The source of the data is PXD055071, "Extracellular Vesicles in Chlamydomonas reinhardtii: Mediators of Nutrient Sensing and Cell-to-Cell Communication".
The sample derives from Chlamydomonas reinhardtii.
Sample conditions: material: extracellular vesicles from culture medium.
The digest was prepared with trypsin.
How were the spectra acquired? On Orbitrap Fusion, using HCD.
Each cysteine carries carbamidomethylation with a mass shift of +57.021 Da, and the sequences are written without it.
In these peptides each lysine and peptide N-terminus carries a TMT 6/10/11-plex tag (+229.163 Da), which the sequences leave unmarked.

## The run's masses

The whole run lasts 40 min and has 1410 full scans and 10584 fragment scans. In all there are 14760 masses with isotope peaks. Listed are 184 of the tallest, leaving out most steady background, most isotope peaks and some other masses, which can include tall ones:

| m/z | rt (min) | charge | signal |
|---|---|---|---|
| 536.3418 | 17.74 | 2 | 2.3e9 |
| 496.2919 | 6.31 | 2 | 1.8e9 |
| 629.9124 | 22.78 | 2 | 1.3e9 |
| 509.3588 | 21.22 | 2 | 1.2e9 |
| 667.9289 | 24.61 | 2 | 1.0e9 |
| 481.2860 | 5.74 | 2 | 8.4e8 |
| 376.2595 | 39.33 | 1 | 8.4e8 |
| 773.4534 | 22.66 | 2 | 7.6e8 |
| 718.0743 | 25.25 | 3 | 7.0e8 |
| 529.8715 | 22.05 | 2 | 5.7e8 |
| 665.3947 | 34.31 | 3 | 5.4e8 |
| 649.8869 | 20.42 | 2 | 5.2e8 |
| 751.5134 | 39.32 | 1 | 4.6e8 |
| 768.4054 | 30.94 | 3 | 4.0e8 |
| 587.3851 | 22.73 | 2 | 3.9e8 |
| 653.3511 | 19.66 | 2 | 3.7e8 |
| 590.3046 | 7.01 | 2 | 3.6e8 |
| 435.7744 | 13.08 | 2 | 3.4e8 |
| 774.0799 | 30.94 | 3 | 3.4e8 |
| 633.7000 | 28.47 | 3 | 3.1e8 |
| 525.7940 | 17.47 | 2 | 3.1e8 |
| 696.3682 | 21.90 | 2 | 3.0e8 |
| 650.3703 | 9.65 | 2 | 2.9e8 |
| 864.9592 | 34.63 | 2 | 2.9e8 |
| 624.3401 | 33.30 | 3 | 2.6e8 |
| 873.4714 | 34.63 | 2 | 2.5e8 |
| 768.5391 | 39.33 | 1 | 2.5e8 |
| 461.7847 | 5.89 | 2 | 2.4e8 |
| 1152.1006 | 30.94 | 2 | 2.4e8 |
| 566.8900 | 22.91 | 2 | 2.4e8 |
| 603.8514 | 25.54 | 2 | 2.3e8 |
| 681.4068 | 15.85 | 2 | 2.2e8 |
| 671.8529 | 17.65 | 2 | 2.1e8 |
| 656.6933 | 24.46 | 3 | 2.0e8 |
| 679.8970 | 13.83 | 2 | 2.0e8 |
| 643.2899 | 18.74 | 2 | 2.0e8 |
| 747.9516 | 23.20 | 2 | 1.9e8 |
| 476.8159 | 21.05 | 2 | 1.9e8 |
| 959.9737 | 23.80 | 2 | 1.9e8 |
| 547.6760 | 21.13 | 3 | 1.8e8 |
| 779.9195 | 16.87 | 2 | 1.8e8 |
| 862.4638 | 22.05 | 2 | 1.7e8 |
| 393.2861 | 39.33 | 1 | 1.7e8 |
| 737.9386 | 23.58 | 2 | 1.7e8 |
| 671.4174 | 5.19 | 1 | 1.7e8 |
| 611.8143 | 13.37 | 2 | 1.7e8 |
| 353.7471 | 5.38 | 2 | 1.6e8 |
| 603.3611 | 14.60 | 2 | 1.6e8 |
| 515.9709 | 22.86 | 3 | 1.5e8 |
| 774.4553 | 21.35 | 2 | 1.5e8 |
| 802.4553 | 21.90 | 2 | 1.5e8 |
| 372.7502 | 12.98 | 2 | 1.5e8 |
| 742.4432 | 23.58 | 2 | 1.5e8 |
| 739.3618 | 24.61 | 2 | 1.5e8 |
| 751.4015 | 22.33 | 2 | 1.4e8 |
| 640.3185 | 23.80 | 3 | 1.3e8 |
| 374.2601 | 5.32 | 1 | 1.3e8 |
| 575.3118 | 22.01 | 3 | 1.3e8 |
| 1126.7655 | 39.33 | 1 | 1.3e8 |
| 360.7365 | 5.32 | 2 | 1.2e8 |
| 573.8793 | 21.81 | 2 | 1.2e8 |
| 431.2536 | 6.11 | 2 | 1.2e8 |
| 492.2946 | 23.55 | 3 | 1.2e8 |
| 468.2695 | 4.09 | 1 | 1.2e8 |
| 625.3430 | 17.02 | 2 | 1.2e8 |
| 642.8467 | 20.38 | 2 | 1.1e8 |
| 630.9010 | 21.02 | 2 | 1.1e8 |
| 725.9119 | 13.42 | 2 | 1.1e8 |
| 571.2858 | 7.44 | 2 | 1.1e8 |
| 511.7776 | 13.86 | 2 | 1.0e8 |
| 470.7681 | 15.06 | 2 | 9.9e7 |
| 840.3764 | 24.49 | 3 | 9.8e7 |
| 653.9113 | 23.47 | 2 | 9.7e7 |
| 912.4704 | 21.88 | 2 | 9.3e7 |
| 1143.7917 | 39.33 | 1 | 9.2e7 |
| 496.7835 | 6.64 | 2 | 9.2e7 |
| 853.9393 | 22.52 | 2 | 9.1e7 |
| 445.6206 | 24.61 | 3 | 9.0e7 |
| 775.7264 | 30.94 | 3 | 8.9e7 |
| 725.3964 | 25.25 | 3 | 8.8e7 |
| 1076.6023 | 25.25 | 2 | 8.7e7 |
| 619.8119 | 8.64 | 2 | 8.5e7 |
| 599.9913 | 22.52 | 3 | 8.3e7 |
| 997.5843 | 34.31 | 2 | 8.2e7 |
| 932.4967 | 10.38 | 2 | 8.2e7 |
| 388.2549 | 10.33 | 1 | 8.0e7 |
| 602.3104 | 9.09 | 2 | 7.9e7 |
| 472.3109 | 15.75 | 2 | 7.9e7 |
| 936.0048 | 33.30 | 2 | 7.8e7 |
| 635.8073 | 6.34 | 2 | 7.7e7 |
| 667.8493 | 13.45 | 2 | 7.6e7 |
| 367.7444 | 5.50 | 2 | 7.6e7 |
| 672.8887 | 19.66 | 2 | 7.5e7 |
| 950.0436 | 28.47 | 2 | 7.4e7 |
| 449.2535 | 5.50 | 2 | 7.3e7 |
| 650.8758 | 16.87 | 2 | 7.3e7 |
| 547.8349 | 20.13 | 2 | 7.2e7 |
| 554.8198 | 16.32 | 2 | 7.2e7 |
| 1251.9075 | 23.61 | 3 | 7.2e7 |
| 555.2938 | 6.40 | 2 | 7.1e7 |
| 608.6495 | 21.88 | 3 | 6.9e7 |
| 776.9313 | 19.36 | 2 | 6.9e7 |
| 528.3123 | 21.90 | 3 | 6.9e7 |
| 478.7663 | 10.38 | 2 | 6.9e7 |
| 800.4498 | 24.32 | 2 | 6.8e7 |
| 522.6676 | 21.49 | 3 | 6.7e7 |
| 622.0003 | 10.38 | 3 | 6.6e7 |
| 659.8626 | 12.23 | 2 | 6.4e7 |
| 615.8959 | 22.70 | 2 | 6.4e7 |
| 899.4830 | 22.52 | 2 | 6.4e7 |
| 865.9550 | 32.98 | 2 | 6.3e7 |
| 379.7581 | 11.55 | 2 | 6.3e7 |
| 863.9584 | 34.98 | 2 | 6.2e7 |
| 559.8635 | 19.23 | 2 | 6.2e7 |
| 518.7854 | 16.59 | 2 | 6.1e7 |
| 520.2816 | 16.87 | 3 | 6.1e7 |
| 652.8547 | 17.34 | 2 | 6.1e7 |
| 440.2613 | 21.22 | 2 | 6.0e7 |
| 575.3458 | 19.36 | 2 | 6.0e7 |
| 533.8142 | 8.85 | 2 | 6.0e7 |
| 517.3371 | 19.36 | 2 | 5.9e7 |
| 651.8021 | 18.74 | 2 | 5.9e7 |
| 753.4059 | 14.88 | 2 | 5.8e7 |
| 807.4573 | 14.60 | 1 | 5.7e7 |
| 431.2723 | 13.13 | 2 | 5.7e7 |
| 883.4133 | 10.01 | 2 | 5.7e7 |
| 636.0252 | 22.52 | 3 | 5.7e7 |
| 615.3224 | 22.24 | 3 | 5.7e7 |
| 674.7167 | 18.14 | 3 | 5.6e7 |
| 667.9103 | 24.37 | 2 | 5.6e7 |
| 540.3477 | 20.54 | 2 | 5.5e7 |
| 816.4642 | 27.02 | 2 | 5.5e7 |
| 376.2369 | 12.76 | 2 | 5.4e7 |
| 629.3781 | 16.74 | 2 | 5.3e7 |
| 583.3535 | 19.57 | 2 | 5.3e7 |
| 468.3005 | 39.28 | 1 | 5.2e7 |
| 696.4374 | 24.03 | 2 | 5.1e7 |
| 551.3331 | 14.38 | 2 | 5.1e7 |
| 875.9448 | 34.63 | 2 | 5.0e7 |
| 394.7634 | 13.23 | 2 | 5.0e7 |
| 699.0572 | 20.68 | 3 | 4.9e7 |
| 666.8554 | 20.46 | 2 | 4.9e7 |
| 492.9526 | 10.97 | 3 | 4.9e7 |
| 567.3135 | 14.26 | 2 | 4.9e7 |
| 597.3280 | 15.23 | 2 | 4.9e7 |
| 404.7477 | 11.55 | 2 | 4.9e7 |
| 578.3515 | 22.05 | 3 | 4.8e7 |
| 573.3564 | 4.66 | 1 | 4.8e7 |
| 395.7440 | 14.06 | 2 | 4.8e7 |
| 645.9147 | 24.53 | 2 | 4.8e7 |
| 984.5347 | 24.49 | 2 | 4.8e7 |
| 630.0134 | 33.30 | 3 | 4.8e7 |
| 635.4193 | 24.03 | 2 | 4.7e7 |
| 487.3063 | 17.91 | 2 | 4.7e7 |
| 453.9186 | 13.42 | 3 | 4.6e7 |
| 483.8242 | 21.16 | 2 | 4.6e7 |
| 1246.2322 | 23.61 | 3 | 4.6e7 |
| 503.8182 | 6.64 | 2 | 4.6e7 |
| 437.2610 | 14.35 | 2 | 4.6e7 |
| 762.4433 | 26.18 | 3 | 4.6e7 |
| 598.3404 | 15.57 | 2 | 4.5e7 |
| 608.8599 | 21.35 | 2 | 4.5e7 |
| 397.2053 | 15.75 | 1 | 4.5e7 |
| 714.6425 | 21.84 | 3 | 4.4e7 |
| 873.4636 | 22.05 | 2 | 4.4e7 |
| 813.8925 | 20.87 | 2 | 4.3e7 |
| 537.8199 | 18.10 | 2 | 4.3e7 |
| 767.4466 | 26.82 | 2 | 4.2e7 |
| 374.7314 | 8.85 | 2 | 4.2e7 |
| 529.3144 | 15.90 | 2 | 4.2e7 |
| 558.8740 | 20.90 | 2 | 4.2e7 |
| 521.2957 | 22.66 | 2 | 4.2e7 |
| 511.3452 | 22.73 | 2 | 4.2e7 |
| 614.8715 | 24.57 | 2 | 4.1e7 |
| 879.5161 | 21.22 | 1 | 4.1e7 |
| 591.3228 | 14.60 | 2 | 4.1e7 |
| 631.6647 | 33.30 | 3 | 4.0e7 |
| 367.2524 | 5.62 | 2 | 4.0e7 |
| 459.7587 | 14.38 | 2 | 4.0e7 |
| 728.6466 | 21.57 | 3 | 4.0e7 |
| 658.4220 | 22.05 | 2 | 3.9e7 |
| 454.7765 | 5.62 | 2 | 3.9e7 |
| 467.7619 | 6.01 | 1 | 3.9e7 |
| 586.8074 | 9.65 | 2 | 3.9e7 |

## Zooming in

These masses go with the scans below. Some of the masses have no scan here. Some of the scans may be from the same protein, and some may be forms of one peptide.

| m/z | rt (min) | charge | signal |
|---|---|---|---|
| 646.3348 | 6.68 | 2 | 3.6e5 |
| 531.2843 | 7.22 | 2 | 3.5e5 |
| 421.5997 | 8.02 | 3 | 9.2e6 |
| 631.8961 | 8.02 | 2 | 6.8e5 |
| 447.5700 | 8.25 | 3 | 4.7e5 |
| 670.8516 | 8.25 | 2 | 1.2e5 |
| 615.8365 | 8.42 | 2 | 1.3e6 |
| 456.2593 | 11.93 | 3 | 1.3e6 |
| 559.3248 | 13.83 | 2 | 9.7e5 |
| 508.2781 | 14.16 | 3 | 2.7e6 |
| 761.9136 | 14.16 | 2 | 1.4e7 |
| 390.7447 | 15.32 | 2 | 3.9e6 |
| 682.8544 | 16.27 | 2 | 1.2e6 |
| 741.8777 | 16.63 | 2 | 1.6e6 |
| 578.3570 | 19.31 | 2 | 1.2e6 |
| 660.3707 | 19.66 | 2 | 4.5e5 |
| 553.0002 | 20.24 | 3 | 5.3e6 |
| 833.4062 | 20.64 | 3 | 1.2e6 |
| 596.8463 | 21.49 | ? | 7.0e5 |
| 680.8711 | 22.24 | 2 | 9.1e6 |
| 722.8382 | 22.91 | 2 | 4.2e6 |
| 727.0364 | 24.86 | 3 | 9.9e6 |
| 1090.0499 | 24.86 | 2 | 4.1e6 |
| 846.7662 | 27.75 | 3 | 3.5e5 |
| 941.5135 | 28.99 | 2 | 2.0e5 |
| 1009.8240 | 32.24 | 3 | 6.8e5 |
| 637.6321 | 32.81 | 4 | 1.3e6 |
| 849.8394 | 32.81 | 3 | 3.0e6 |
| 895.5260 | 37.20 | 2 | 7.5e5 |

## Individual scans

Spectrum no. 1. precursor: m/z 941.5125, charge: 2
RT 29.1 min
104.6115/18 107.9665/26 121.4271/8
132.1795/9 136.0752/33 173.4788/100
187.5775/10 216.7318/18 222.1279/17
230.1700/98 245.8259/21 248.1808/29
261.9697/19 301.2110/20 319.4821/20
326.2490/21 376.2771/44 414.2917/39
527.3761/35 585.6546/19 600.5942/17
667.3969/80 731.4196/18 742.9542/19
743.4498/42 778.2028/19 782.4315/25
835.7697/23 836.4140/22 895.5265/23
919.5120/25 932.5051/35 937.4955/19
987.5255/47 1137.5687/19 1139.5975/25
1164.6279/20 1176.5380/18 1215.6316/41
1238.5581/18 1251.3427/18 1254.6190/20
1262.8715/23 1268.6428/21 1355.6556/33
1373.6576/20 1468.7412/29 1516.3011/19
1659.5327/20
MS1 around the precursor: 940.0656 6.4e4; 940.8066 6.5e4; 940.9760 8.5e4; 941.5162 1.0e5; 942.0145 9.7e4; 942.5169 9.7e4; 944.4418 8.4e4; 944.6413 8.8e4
Proposed peptide: ALLTDEDLDGSFK
ID confidence: 99%
Peak assignments: 230.17 = cleaved tag | 301.21 = b1 | 376.28 = y1 | 414.29 = b2 | 527.38 = b3 | 667.40 = y4 | 743.45 = b5 | 782.43 = y5 | 895.53 = y6 | 932.51 = p-18^2 | 987.53 = b7 | 1139.60 = y8 | 1215.63 = b9 | 1254.62 = y9 | 1355.66 = y10 | 1468.74 = y11

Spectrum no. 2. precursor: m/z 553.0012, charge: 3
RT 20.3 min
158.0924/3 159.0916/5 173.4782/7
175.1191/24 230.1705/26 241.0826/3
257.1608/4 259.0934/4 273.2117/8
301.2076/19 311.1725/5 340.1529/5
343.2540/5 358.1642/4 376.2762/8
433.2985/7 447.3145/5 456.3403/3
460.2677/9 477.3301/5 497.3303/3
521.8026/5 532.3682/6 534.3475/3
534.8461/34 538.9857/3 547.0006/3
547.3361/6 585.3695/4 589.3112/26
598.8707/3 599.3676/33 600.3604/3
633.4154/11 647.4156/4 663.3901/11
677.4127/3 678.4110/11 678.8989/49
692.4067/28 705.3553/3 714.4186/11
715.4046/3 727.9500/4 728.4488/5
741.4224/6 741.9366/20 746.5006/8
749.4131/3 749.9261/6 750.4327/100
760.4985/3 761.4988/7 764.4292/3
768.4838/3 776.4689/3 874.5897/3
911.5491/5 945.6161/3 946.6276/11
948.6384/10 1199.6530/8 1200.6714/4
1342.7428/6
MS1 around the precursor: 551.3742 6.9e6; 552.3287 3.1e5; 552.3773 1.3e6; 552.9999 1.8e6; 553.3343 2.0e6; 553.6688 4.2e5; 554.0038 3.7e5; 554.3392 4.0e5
Proposed peptide: APVVKDEWVR
ID confidence: 99%
Peak assignments: 158.09 = y1-17 | 159.09 = imm(W) | 175.12 = y1 | 230.17 = cleaved tag | 257.16 = y2-17 | 273.21 = a1 | 301.21 = b1 | 460.27 = y3 | 477.33 = b5^2 | 497.33 = b3 | 534.85 = b6^2 | 547.00 = p-18^3 | 547.34 = p-18^3 iso1 | 589.31 = y4 | 599.37 = b7^2 | 678.90 = y9^2 | 692.41 = b8^2 | 741.94 = b9^2 | 768.48 = int. PVVKD

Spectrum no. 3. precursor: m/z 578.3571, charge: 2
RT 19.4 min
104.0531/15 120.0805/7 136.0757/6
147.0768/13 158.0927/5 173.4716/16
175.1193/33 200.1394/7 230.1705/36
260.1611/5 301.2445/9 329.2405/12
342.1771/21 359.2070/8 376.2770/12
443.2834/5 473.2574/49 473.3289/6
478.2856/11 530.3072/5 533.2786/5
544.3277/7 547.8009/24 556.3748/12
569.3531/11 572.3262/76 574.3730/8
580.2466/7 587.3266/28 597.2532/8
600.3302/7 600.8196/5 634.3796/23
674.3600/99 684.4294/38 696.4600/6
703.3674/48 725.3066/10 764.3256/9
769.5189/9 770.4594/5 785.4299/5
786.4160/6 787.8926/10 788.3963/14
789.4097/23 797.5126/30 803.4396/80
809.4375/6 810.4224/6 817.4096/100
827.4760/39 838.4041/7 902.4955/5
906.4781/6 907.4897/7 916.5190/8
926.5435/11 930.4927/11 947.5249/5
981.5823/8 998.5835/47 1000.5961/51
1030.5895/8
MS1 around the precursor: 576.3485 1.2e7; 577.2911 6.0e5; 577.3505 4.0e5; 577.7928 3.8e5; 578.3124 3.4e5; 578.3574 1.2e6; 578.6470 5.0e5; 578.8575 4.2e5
Proposed peptide: VGGIQIPSR
ID confidence: 90%
Peak assignments: 158.09 = y1-17 | 175.12 = y1 | 230.17 = cleaved tag | 301.24 = a1 | 329.24 = b1 | 342.18 = y3-17 | 359.21 = y3 | 443.28 = b3 | 556.37 = b4 | 569.35 = p-18^2 | 684.43 = b5 | 769.52 = a6 | 770.46 = y7 | 797.51 = b6 | 827.48 = y8 | 981.58 = b8

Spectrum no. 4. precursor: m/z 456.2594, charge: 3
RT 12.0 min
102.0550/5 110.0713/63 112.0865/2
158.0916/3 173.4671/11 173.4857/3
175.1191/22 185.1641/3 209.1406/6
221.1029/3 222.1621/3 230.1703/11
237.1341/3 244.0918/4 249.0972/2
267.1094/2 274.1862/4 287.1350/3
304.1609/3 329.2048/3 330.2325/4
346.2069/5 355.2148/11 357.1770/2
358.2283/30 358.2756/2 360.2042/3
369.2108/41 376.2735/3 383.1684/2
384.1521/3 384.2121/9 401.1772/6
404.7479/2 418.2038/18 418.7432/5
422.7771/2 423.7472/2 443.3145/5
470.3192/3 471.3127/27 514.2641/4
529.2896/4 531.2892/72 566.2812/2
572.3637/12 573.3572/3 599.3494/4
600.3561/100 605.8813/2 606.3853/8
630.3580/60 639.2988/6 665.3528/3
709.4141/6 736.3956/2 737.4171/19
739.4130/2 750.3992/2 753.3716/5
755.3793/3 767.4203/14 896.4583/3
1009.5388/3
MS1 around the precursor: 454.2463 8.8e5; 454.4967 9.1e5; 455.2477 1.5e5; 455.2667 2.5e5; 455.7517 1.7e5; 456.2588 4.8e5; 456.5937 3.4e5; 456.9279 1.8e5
Proposed peptide: QIEHVINER
ID confidence: 99%
Peak assignments: 102.06 = imm(E) | 110.07 = imm(H) | 112.09 = imm(R-17) | 158.09 = y1-17 | 175.12 = y1 | 209.14 = int. HV-28 | 230.17 = cleaved tag | 237.13 = int. HV | 244.09 = int. NE | 249.10 = int. EH-18 | 267.11 = int. EH | 287.14 = y2-17 | 304.16 = y2 | 330.23 = a1 | 357.18 = int. INE | 358.23 = b1 | 360.20 = b4-18^2 | 369.21 = b4^2 | 384.21 = y6^2 | 401.18 = y3-17 | 418.20 = y3 | 418.74 = b5^2 | 443.31 = a2 | 471.31 = b2 | 514.26 = y4-17 | 531.29 = y4 | 572.36 = a3 | 600.36 = b3 | 630.36 = y5 | 737.42 = b4 | 767.42 = y6 | 896.46 = y7 | 1009.54 = y8

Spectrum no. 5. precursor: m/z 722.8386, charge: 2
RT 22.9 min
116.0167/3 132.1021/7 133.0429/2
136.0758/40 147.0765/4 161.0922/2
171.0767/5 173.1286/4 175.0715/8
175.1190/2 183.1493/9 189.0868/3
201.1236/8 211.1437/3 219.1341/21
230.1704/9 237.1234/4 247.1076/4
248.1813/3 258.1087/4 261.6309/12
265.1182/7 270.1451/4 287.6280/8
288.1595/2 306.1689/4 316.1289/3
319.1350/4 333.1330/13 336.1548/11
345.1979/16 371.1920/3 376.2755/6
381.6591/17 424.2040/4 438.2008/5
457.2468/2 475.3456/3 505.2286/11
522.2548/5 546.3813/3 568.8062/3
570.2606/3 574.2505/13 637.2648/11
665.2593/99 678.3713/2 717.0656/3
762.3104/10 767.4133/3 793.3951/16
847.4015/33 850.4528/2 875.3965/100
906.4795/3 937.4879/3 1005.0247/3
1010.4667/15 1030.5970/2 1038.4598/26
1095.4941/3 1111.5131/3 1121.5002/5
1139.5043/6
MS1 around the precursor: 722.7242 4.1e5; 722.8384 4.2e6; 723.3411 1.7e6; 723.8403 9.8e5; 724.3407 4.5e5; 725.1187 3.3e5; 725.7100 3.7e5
Proposed peptide: N[+0.9840]CCPLYTSSL
ID confidence: 99%
Peak assignments: 132.10 = y1 | 133.04 = imm(C(cam)) | 136.08 = imm(Y) | 147.08 = int. SS-28 | 161.09 = int. TS-28 | 171.08 = int. TS-18 | 175.07 = int. SS | 183.15 = int. PL-28 | 189.09 = int. TS | 201.12 = y2-18 | 211.14 = int. PL | 219.13 = y2 | 230.17 = cleaved tag | 237.12 = int. YT-28 | 247.11 = int. YT-18 | 265.12 = int. YT | 288.16 = y3-18 | 306.17 = y3 | 345.20 = b1 | 505.23 = b2 | 637.26 = a3 | 665.26 = b3 | 762.31 = b4 | 847.40 = a5 | 875.40 = b5 | 1010.47 = a6 | 1038.46 = b6 | 1111.51 = a7 | 1121.50 = b7-18 | 1139.50 = b7

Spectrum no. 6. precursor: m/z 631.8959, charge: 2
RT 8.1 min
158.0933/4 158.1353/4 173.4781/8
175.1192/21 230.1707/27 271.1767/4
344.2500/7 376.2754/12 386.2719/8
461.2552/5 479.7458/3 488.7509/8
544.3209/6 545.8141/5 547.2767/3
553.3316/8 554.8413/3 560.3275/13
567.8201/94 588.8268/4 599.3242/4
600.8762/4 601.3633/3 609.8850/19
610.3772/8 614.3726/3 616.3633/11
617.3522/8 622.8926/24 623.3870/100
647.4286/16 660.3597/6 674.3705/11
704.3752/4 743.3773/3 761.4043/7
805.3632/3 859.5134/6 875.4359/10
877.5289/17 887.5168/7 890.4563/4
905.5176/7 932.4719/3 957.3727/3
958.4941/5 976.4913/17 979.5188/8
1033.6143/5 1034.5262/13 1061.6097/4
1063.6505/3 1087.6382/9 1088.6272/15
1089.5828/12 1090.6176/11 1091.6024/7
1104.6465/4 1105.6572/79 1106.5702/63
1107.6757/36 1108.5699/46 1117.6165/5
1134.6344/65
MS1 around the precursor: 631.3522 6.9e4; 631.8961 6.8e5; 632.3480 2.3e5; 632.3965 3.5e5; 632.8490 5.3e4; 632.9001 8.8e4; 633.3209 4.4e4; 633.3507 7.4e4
Proposed peptide: RTEGTIK
ID confidence: 50%
Runners-up: none of these - 50%
Peak assignments: 230.17 = cleaved tag | 376.28 = y1 | 386.27 = b1 | 616.36 = b3 | 622.89 = p-18^2 | 623.39 = p-17^2 | 647.43 = y4 | 859.51 = y6-18 | 877.53 = y6 | 887.52 = b6

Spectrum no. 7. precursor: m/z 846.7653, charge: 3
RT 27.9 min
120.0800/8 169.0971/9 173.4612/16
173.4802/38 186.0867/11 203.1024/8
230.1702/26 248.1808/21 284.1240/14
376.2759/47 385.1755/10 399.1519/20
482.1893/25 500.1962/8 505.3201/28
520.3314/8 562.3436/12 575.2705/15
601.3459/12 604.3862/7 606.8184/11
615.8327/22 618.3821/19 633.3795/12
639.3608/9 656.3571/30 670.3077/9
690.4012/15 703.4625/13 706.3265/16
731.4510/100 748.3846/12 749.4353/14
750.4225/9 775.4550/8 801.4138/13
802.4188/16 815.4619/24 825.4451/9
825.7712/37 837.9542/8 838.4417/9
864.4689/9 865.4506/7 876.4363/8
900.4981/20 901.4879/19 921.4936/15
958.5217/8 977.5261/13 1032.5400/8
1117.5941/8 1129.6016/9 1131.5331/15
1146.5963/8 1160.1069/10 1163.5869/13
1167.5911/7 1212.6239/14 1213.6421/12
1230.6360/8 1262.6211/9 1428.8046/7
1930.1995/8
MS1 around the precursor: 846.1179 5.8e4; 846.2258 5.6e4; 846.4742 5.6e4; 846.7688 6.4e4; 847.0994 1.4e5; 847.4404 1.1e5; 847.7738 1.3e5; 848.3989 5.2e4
Proposed peptide: EELM[+15.9949]QGDTILNQGDMLEK
ID confidence: 99%
Peak assignments: 230.17 = cleaved tag | 376.28 = y1 | 505.32 = y2 | 601.35 = b3 | 748.38 = b4 | 749.44 = y4 | 864.47 = y5 | 876.44 = b5 | 921.49 = y6 | 1032.54 = y7-17 | 1131.53 = b8-18 | 1163.59 = y8 | 1262.62 = b9

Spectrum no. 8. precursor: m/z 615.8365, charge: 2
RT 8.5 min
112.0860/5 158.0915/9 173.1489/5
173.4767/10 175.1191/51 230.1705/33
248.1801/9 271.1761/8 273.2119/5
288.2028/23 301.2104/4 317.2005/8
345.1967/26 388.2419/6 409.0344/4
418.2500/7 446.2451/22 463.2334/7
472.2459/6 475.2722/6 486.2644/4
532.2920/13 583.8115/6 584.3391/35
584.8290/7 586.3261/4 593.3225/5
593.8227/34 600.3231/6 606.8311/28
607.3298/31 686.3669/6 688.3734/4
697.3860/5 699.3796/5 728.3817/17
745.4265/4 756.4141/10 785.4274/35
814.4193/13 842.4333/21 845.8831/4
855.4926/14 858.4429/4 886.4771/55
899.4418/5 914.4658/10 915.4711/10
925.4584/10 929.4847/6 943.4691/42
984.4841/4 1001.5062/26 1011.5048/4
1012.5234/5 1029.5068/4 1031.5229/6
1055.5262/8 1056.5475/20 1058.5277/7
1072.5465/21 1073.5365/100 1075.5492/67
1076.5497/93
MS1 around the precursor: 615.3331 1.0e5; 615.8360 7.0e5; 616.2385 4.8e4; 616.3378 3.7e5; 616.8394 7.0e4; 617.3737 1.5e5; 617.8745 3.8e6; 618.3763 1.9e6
Proposed peptide: SASGPGQELR
ID confidence: 99%
Peak assignments: 112.09 = imm(R-17) | 158.09 = y1-17 | 175.12 = y1 | 230.17 = cleaved tag | 271.18 = y2-17 | 288.20 = y2 | 317.20 = b1 | 388.24 = b2 | 475.27 = b3 | 532.29 = b4 | 606.83 = p-18^2 | 607.33 = p-17^2 | 686.37 = b6 | 699.38 = y6 | 814.42 = b7 | 914.47 = y9 | 915.47 = a8 | 925.46 = b8-18 | 943.47 = b8 | 1056.55 = b9

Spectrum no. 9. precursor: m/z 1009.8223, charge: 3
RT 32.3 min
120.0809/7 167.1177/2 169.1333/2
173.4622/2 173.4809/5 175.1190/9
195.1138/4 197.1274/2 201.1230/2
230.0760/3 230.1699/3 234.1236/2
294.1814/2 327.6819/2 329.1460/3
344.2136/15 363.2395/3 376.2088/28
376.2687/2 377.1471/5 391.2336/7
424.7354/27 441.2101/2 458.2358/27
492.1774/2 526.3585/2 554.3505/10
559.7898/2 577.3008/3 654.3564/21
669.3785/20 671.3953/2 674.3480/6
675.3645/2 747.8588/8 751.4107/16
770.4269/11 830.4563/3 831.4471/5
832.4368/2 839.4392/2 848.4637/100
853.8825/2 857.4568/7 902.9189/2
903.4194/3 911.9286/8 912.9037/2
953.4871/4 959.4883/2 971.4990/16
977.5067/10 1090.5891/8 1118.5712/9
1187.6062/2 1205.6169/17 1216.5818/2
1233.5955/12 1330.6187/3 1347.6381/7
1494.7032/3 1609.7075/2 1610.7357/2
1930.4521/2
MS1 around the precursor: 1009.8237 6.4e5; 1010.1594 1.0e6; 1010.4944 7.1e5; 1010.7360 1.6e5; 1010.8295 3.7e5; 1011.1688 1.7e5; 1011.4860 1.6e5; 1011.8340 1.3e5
Proposed peptide: NPLDTSNFDNFDNVDLEPPPVPADR
ID confidence: 99%
Peak assignments: 120.08 = imm(F) | 167.12 = int. PP-28 | 169.13 = int. PV-28 | 175.12 = y1 | 195.11 = int. PP | 197.13 = int. PV | 230.08 = int. DN | 230.17 = cleaved tag | 294.18 = int. PPV | 327.68 = y6^2 | 329.15 = int. DNV | 344.21 = b1 | 376.21 = y7^2 | 377.15 = int. NFD | 391.23 = int. PPPV | 424.74 = y8^2 | 441.21 = y4-17 | 458.24 = y4 | 526.36 = a3 | 554.35 = b3 | 577.30 = int. PPVPAD | 654.36 = y6 | 669.38 = b4 | 751.41 = y7 | 770.43 = b5 | 830.46 = y8-18 | 839.44 = b6-18 | 848.46 = y8 | 857.46 = b6 | 953.49 = b7-18 | 959.49 = y9-18 | 971.50 = b7 | 977.51 = y9 | 1090.59 = y10 | 1118.57 = b8 | 1187.61 = y11-18 | 1205.62 = y11 | 1233.60 = b9 | 1330.62 = b10-17 | 1347.64 = b10 | 1494.70 = b11

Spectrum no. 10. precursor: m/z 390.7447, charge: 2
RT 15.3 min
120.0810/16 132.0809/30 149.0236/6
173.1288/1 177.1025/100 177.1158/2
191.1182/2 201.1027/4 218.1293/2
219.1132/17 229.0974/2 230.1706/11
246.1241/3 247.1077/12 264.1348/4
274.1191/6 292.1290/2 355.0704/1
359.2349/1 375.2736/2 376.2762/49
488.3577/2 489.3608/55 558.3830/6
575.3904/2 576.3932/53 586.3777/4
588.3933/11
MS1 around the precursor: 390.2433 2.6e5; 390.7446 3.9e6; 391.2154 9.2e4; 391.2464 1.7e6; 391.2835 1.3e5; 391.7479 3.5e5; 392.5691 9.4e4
Proposed peptide: unknown

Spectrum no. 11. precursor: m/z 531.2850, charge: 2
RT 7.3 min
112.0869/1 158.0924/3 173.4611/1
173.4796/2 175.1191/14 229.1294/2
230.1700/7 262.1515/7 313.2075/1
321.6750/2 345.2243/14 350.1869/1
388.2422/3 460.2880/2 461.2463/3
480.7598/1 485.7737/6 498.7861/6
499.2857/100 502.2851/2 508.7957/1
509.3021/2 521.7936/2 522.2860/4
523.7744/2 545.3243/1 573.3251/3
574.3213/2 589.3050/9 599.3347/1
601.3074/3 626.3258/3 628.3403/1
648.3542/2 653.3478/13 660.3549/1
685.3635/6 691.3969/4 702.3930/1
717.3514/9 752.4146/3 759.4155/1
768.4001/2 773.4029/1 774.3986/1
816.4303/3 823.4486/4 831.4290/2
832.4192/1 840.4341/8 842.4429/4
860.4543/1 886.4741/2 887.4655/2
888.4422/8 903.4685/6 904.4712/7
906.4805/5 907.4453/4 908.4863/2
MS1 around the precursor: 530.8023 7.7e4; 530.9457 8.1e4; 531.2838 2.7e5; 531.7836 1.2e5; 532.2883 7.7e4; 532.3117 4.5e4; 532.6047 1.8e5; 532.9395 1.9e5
Proposed peptide: M[+15.9949]GPADVAR
ID confidence: 70%
Runners-up: none of these - 30%
Peak assignments: 112.09 = imm(R-17) | 158.09 = y1-17 | 175.12 = y1 | 229.13 = y2-17 | 230.17 = cleaved tag | 345.22 = y3 | 499.29 = p-64^2 | 522.29 = p-18^2 | 628.34 = y6 | 653.35 = b5-64 | 685.36 = y7 | 717.35 = b5 | 752.41 = b6-64 | 823.45 = b7-64

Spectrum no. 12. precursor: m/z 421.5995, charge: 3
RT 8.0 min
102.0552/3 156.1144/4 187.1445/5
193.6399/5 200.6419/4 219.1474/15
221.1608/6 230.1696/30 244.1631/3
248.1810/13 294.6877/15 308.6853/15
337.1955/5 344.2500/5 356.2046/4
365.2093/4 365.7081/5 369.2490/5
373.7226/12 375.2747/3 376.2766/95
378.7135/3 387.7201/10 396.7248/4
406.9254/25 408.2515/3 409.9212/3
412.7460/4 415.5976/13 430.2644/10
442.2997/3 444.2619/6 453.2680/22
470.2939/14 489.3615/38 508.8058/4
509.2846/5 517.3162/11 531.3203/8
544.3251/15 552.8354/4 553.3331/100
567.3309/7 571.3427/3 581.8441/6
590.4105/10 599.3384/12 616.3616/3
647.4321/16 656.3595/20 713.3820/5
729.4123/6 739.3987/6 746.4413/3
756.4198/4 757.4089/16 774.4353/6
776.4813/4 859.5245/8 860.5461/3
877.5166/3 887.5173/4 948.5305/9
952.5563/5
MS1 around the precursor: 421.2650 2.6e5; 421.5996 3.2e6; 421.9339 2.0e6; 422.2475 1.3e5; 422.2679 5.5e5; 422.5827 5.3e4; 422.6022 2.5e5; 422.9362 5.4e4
Proposed peptide: RTEGTIK
ID confidence: 99%
Peak assignments: 102.06 = imm(E) | 193.64 = b1^2 | 230.17 = cleaved tag | 244.16 = b2^2 | 308.69 = b3^2 | 337.20 = b4^2 | 376.28 = y1 | 378.71 = b5-18^2 | 387.72 = b5^2 | 415.60 = p-18^3 | 430.26 = y6-18^2 | 444.26 = b6^2 | 470.29 = b2-17 | 489.36 = y2 | 590.41 = y3 | 599.34 = b3-17 | 616.36 = b3 | 647.43 = y4 | 656.36 = b4-17 | 746.44 = a5 | 756.42 = b5-18 | 757.41 = b5-17 | 774.44 = b5 | 776.48 = y5 | 859.52 = a6 | 877.52 = y6 | 887.52 = b6

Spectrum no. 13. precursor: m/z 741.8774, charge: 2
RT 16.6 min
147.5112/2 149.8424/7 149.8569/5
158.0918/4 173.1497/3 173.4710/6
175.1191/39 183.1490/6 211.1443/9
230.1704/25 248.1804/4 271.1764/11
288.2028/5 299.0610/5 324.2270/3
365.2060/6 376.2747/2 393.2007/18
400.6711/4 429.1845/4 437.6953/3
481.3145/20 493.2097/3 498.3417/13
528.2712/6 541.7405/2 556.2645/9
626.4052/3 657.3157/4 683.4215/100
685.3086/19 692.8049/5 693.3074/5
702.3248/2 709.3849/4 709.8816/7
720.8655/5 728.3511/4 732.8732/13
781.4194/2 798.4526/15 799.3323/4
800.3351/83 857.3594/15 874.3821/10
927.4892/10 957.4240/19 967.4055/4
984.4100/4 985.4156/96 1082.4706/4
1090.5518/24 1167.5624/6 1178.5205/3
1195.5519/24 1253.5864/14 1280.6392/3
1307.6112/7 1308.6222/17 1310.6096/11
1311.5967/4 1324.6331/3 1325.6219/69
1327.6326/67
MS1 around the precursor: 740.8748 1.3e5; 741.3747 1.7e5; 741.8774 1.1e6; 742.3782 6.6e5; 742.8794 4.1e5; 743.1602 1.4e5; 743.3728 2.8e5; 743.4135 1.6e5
Proposed peptide: M[+31.9898]YEDGQPLIR
ID confidence: 90%
Peak assignments: 158.09 = y1-17 | 175.12 = y1 | 183.15 = int. PL-28 | 211.14 = int. PL | 230.17 = cleaved tag | 271.18 = y2-17 | 288.20 = y2 | 324.23 = int. PLI | 365.21 = a1 | 393.20 = b1 | 481.31 = y4-17 | 498.34 = y4 | 528.27 = a2 | 556.26 = b2 | 626.41 = y5 | 657.32 = a3 | 683.42 = y6 | 685.31 = b3 | 732.87 = p-18^2 | 781.42 = y7-17 | 798.45 = y7 | 800.34 = b4 | 857.36 = b5 | 927.49 = y8 | 957.42 = a6 | 967.41 = b6-18 | 985.42 = b6 | 1082.47 = b7 | 1090.55 = y9 | 1167.56 = a8 | 1178.52 = b8-17 | 1195.55 = b8 | 1280.64 = a9 | 1308.62 = b9

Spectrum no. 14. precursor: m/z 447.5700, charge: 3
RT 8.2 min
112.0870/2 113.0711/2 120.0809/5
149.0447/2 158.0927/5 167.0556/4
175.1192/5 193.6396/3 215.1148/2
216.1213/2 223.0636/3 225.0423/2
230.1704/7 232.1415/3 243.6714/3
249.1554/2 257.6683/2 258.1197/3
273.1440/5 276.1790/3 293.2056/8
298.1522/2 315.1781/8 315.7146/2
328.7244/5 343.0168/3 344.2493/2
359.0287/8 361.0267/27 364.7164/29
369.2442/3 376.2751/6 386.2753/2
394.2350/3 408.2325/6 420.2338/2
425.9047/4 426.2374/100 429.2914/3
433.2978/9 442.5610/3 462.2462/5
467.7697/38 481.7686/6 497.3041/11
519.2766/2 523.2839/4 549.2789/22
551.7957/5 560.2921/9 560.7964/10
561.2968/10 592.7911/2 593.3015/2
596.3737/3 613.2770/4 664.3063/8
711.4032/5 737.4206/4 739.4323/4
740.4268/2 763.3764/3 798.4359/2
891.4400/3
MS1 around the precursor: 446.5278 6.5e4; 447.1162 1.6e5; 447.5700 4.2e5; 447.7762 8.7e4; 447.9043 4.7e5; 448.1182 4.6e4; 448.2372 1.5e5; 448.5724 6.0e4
Proposed peptide: RQVDSFM[+15.9949]GR
ID confidence: 99%
Peak assignments: 112.09 = imm(R-17) | 120.08 = imm(F) | 158.09 = y1-17 | 175.12 = y1 | 193.64 = b1^2 | 215.11 = y2-17 | 230.17 = cleaved tag | 232.14 = y2 | 249.16 = b2-17^2 | 257.67 = b2^2 | 315.18 = y3-64 | 364.72 = b4^2 | 386.28 = b1 | 408.23 = b5^2 | 426.24 = p-64^3 | 462.25 = y4-64 | 481.77 = b6^2 | 497.30 = b2-17 | 549.28 = y5-64 | 596.37 = b3-17 | 613.28 = y5 | 664.31 = y6-64 | 711.40 = b4-17 | 763.38 = y7-64 | 798.44 = b5-17

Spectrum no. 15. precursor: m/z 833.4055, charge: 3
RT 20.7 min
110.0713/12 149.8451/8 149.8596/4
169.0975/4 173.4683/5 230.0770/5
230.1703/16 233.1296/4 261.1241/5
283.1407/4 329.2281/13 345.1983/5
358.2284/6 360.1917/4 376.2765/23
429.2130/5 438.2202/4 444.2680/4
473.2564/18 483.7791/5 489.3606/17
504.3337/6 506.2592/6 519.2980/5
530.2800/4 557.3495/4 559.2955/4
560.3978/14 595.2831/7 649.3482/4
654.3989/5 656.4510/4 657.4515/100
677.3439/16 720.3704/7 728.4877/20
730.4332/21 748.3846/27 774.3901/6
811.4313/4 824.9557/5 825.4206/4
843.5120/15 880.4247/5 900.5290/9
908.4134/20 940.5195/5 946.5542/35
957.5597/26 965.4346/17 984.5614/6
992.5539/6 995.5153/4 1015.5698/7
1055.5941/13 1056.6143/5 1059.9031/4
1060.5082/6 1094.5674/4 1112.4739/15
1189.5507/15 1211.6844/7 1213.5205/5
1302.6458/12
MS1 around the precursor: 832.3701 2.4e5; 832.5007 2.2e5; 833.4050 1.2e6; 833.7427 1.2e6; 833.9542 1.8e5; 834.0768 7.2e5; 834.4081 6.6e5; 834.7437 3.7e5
Proposed peptide: QN[+0.9840]GFACGM[+15.9949]TGDGVNDAPALK
ID confidence: 99%
Peak assignments: 169.10 = int. AP | 230.08 = int. ND | 230.17 = cleaved tag | 329.23 = y4^2 | 358.23 = b1 | 376.28 = y1 | 473.26 = b2 | 489.36 = y2 | 530.28 = b3 | 560.40 = y3 | 649.35 = a4 | 657.45 = y4 | 677.34 = b4 | 728.49 = y5 | 748.38 = b5 | 843.51 = y6 | 880.42 = a6 | 908.41 = b6 | 957.56 = y7 | 965.43 = b7 | 1112.47 = b8 | 1213.52 = b9

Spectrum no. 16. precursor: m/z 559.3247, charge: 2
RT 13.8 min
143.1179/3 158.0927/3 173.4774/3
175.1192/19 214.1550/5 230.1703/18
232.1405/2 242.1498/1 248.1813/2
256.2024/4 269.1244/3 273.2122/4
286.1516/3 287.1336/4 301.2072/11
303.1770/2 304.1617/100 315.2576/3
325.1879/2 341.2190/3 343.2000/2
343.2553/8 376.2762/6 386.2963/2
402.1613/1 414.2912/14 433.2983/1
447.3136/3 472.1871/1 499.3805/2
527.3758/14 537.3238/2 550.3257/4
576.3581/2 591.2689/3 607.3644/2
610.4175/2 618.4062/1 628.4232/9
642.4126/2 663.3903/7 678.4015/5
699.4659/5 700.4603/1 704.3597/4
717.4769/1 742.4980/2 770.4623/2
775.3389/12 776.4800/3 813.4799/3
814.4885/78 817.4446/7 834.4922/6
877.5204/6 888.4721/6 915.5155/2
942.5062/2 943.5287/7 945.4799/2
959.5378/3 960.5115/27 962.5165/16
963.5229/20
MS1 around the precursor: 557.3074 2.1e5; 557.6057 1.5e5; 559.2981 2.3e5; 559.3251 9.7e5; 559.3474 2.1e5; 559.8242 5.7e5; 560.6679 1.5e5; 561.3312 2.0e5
Proposed peptide: ALITADER
ID confidence: 99%
Peak assignments: 158.09 = y1-17 | 175.12 = y1 | 230.17 = cleaved tag | 273.21 = a1 | 286.15 = y2-18 | 287.13 = y2-17 | 301.21 = b1 | 304.16 = y2 | 386.30 = a2 | 402.16 = y3-17 | 414.29 = b2 | 499.38 = a3 | 527.38 = b3 | 591.27 = y5 | 610.42 = b4-18 | 628.42 = b4 | 699.47 = b5 | 704.36 = y6 | 814.49 = b6 | 817.44 = y7 | 943.53 = b7

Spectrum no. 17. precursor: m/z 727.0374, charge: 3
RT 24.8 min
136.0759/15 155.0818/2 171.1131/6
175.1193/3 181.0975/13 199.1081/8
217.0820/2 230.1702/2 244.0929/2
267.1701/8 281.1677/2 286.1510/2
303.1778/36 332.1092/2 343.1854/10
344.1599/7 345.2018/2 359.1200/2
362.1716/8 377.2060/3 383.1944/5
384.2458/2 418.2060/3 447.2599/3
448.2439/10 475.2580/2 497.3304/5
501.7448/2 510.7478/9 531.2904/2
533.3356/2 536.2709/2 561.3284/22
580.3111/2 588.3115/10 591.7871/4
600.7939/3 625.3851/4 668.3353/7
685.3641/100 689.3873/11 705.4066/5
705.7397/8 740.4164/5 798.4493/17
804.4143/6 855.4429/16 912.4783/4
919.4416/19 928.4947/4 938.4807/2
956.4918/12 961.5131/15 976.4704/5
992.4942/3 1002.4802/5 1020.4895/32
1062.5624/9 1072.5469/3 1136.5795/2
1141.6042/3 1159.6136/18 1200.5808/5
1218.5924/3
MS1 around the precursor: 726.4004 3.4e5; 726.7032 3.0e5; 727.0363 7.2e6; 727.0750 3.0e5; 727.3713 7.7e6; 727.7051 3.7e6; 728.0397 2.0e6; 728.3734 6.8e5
Proposed peptide: M[+15.9949]AIQDDTPTYLPGLDQR
ID confidence: 99%
Peak assignments: 136.08 = imm(Y) | 155.08 = int. PG | 171.11 = int. GL | 175.12 = y1 | 181.10 = int. TP-18 | 199.11 = int. TP | 217.08 = int. DT | 230.17 = cleaved tag | 244.09 = int. QD | 286.15 = y2-17 | 303.18 = y2 | 332.11 = int. DDT | 343.19 = y6^2 | 344.16 = int. PTY-18 | 359.12 = int. QDD | 362.17 = int. PTY | 377.21 = b1 | 383.19 = int. PGLD | 384.25 = b2-64 | 418.21 = y3 | 448.24 = b2 | 475.26 = int. PTYL | 497.33 = b3-64 | 531.29 = y4 | 533.34 = a3 | 561.33 = b3 | 580.31 = y10^2 | 588.31 = y5 | 625.39 = b4-64 | 668.34 = y6-17 | 685.36 = y6 | 689.39 = b4 | 740.42 = b5-64 | 798.45 = y7 | 804.41 = b5 | 855.44 = b6-64 | 919.44 = b6 | 956.49 = b7-64 | 961.51 = y8 | 992.49 = a7 | 1002.48 = b7-18 | 1020.49 = b7 | 1062.56 = y9 | 1141.60 = y10-18 | 1159.61 = y10 | 1200.58 = b9-18 | 1218.59 = b9

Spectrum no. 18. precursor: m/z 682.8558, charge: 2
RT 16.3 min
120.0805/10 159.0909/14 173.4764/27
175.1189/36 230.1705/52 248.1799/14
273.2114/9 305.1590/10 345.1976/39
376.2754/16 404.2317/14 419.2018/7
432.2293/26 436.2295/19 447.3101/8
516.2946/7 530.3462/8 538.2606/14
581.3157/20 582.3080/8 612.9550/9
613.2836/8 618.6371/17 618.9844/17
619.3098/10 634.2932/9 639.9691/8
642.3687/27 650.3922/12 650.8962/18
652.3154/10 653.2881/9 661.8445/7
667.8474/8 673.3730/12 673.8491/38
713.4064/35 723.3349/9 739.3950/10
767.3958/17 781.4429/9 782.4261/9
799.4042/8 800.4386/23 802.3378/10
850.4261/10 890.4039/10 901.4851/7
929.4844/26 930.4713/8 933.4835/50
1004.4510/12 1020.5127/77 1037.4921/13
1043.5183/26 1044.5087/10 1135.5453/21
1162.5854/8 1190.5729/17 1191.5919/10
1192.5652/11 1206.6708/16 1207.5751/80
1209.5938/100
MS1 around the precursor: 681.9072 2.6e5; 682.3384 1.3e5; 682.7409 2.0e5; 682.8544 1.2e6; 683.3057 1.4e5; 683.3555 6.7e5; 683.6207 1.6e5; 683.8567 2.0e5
Proposed peptide: DSPLASENFR
ID confidence: 99%
Peak assignments: 120.08 = imm(F) | 175.12 = y1 | 230.17 = cleaved tag | 305.16 = y2-17 | 345.20 = b1 | 404.23 = a2 | 419.20 = y3-17 | 432.23 = b2 | 436.23 = y3 | 634.29 = y5-18 | 642.37 = b4 | 652.32 = y5 | 673.85 = p-18^2 | 713.41 = b5 | 723.33 = y6 | 782.43 = b6-18 | 800.44 = b6 | 901.49 = a7 | 929.48 = b7 | 933.48 = y8 | 1020.51 = y9 | 1043.52 = b8 | 1190.57 = b9

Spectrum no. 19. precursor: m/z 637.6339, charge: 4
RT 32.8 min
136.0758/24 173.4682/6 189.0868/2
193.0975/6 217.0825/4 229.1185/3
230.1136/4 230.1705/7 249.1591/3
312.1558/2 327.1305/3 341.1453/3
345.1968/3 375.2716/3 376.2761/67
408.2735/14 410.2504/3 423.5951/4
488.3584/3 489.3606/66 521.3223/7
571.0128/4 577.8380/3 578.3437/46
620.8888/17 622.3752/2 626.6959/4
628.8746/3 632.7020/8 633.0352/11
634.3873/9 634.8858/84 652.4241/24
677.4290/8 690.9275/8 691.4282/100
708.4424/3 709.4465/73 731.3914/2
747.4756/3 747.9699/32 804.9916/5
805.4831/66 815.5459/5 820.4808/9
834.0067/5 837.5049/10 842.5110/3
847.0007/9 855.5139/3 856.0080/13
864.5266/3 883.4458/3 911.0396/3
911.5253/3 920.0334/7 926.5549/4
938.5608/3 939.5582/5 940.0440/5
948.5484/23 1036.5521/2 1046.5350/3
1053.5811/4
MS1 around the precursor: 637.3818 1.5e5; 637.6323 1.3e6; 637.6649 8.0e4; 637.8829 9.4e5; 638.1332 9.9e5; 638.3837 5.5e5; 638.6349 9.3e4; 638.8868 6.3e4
Proposed peptide: DLKPENLLLDTQGYIK
ID confidence: 99%
Peak assignments: 136.08 = imm(Y) | 189.09 = int. DT-28 | 217.08 = int. DT | 229.12 = int. LD | 230.11 = int. TQ | 230.17 = cleaved tag | 341.15 = int. PEN | 345.20 = b1 | 376.28 = y1 | 408.27 = b3^2 | 489.36 = y2 | 521.32 = b5^2 | 578.34 = b6^2 | 634.89 = b7^2 | 652.42 = y3 | 691.43 = b8^2 | 709.45 = y4 | 747.97 = b9^2 | 805.48 = b10^2 | 815.55 = b3 | 820.48 = y5-17 | 837.50 = y5 | 847.00 = b11-18^2 | 856.01 = b11^2 | 911.04 = b12-18^2 | 911.53 = b12-17^2 | 920.03 = b12^2 | 938.56 = y6 | 948.55 = b13^2 | 1036.55 = y7-17 | 1053.58 = y7

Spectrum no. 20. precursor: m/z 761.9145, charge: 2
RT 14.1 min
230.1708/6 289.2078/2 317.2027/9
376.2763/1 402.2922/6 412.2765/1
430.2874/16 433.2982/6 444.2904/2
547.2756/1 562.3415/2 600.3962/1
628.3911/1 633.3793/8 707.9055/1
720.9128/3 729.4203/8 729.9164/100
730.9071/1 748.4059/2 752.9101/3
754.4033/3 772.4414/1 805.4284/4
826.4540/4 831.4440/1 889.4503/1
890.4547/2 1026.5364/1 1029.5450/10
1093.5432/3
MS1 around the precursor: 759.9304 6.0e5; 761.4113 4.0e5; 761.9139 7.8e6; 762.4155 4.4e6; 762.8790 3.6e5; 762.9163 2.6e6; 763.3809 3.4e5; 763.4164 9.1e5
Proposed peptide: SLPTM[+15.9949]DAEGK
ID confidence: 99%
Peak assignments: 230.17 = cleaved tag | 289.21 = a1 | 317.20 = b1 | 376.28 = y1 | 402.29 = a2 | 412.28 = b2-18 | 430.29 = b2 | 433.30 = y2 | 547.28 = y8^2 | 562.34 = y3 | 600.40 = a4 | 628.39 = b4 | 633.38 = y4 | 729.92 = p-64^2 | 748.41 = y5 | 752.91 = p-18^2 | 826.45 = b6-64 | 831.44 = y6-64 | 890.45 = b6 | 1026.54 = b8-64 | 1029.55 = y8-64 | 1093.54 = y8

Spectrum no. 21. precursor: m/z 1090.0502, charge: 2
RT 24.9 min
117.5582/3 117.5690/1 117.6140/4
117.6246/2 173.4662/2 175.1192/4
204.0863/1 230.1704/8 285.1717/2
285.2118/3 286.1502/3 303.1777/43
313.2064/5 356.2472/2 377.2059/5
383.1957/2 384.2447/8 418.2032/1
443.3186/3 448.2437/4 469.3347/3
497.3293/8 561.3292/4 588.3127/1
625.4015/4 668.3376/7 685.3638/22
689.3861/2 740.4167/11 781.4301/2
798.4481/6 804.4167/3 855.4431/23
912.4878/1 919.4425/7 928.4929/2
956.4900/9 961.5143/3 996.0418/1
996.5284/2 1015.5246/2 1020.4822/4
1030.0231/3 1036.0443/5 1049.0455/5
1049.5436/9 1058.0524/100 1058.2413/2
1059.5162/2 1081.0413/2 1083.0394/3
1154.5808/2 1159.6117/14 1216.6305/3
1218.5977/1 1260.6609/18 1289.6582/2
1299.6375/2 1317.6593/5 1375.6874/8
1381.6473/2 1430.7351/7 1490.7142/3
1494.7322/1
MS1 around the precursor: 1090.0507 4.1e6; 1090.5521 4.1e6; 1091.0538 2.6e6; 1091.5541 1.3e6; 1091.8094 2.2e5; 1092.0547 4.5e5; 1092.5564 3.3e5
The same neutral mass as scan 17, in a different charge state and at about the same time. The peaks in common include scan 17's y1, y2, y3, y5, y6, y7, y8 and y10.
Proposed peptide: M[+15.9949]AIQDDTPTYLPGLDQR
ID confidence: 99%
Peak assignments: 175.12 = y1 | 230.17 = cleaved tag | 286.15 = y2-17 | 303.18 = y2 | 377.21 = b1 | 383.20 = int. PGLD | 384.24 = b2-64 | 418.20 = y3 | 448.24 = b2 | 497.33 = b3-64 | 561.33 = b3 | 588.31 = y5 | 668.34 = y6-17 | 685.36 = y6 | 689.39 = b4 | 740.42 = b5-64 | 798.45 = y7 | 804.42 = b5 | 855.44 = b6-64 | 919.44 = b6 | 956.49 = b7-64 | 961.51 = y8 | 1020.48 = b7 | 1058.05 = p-64^2 | 1081.04 = p-18^2 | 1159.61 = y10 | 1218.60 = b9 | 1260.66 = y11 | 1317.66 = b10-64 | 1375.69 = y12 | 1381.65 = b10 | 1430.74 = b11-64 | 1490.71 = y13 | 1494.73 = b11

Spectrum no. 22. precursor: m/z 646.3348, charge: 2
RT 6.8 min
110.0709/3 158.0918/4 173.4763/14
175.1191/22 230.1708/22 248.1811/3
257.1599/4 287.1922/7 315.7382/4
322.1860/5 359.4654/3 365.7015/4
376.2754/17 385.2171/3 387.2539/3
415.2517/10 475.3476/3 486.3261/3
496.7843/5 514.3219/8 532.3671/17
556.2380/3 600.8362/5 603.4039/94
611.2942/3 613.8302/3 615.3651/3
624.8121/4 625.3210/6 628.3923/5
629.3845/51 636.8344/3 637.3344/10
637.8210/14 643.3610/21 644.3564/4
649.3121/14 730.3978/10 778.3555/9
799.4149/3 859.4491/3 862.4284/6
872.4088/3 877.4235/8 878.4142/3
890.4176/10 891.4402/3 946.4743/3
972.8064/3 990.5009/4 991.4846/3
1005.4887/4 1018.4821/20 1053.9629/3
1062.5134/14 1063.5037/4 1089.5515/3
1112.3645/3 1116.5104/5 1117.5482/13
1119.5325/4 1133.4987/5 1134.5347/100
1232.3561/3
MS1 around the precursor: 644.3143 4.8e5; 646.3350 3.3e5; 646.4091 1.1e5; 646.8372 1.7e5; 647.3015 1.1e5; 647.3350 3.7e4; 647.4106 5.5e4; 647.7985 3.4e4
Proposed peptide: GQVESCQVR
ID confidence: 99%
Peak assignments: 158.09 = y1-17 | 175.12 = y1 | 230.17 = cleaved tag | 257.16 = y2-17 | 287.19 = b1 | 385.22 = y3-17 | 387.25 = a2 | 415.25 = b2 | 486.33 = a3 | 514.32 = b3 | 615.37 = a4 | 637.33 = p-18^2 | 637.82 = p-17^2 | 643.36 = b4 | 649.31 = y5 | 730.40 = b5 | 778.36 = y6 | 862.43 = a6 | 872.41 = b6-18 | 877.42 = y7 | 890.42 = b6 | 1005.49 = y8 | 1018.48 = b7 | 1117.55 = b8

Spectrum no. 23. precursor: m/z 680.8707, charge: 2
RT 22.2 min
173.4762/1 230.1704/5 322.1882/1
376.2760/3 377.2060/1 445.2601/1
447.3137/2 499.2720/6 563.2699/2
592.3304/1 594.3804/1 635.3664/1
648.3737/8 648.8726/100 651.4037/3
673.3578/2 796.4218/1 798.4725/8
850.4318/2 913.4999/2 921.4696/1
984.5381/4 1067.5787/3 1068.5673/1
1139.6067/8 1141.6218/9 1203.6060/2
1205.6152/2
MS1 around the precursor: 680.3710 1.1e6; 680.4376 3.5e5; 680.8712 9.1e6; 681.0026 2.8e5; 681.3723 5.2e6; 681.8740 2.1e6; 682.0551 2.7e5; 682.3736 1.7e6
Proposed peptide: M[+15.9949]ADFGFAK
ID confidence: 90%
Peak assignments: 230.17 = cleaved tag | 376.28 = y1 | 377.21 = b1 | 447.31 = y2 | 499.27 = b3-64 | 563.27 = b3 | 594.38 = y3 | 648.87 = p-64^2 | 651.40 = y4 | 798.47 = y5 | 850.43 = b6-64 | 913.50 = y6 | 921.47 = b7-64 | 984.54 = y7

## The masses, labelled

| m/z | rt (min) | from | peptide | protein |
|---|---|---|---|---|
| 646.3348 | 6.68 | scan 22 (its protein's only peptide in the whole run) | GQVESCQVR | hexokinase (A8JGU7) (rests on one peptide) |
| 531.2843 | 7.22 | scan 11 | M[+15.9949]GPADVAR (uncertain) | Epidermal growth factor receptor substrate 15 (A0A2K3DR92), if the peptide is right |
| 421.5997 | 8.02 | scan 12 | RTEGTIK | Plasma membrane ATPase (A8IFK0) |
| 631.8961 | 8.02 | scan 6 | RTEGTIK (uncertain) | Plasma membrane ATPase (A8IFK0), if the peptide is right |
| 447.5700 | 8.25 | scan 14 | RQVDSFM[+15.9949]GR | CPKG1 |
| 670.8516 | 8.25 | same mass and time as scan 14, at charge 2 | RQVDSFM[+15.9949]GR | CPKG1 |
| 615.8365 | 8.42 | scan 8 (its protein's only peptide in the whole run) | SASGPGQELR | Uncharacterized protein (A0A2K3DCU6) (rests on one peptide) |
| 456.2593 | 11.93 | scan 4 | QIEHVINER | CPKG1 |
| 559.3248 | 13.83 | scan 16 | ALITADER | Epidermal growth factor receptor substrate 15 (A0A2K3DR92) |
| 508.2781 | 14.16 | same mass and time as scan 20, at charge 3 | SLPTM[+15.9949]DAEGK | Plasma membrane ATPase (A8IFK0) |
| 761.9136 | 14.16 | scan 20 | SLPTM[+15.9949]DAEGK | Plasma membrane ATPase (A8IFK0) |
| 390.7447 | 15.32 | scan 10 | unlabelled | - |
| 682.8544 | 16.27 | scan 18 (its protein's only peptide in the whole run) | DSPLASENFR | PPIase cyclophilin-type domain-containing protein (A0A2K3DBU5) (rests on one peptide) |
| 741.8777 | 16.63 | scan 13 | M[+31.9898]YEDGQPLIR | CPKG1 |
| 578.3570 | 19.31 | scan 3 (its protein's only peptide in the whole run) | VGGIQIPSR | Pherophorin domain-containing protein (A0A2K3DIY6) (rests on one peptide) |
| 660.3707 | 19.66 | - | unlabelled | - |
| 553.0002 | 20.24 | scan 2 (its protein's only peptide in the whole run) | APVVKDEWVR | GPR1/FUN34/yaaH family protein (A0A2K3CP19) (rests on one peptide) |
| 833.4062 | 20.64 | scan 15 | QN[+0.9840]GFACGM[+15.9949]TGDGVNDAPALK | Plasma membrane ATPase (A8IFK0) |
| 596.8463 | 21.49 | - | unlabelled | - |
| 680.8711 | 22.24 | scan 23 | M[+15.9949]ADFGFAK | CPKG1 |
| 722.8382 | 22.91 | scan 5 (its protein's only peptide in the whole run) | N[+0.9840]CCPLYTSSL | Pherophorin-C1 protein (Q3HTK6) (rests on one peptide) |
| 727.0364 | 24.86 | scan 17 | M[+15.9949]AIQDDTPTYLPGLDQR | Plasma membrane ATPase (A8IFK0) |
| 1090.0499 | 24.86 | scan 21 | M[+15.9949]AIQDDTPTYLPGLDQR | Plasma membrane ATPase (A8IFK0) |
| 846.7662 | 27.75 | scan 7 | EELM[+15.9949]QGDTILNQGDMLEK | CPKG1 |
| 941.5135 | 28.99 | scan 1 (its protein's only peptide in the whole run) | ALLTDEDLDGSFK | Uncharacterized protein (A0A2K3DTW7) (rests on one peptide) |
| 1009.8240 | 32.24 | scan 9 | NPLDTSNFDNFDNVDLEPPPVPADR | CPKG1 |
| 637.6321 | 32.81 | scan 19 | DLKPENLLLDTQGYIK | CPKG1 |
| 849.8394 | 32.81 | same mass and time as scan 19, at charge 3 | DLKPENLLLDTQGYIK | CPKG1 |
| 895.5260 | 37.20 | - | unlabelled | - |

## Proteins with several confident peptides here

- Scans 4, 7, 9, 13, 14, 19 and 23: 7 peptides of cGMP-dependent protein kinase (CPKG1, Q695H0). These scans cover residues 322-331, 447-464, 527-535, 744-752, 827-850 and 985-1009 of its 1027 residues.
- Scans 12, 15, 17, 20 and 21: 4 peptides of Plasma membrane ATPase (CHLRE_03g164600v5, A8IFK0). These scans cover residues 330-346, 398-404, 522-531 and 567-586 of its 1081 residues. Scan 6 may belong here too.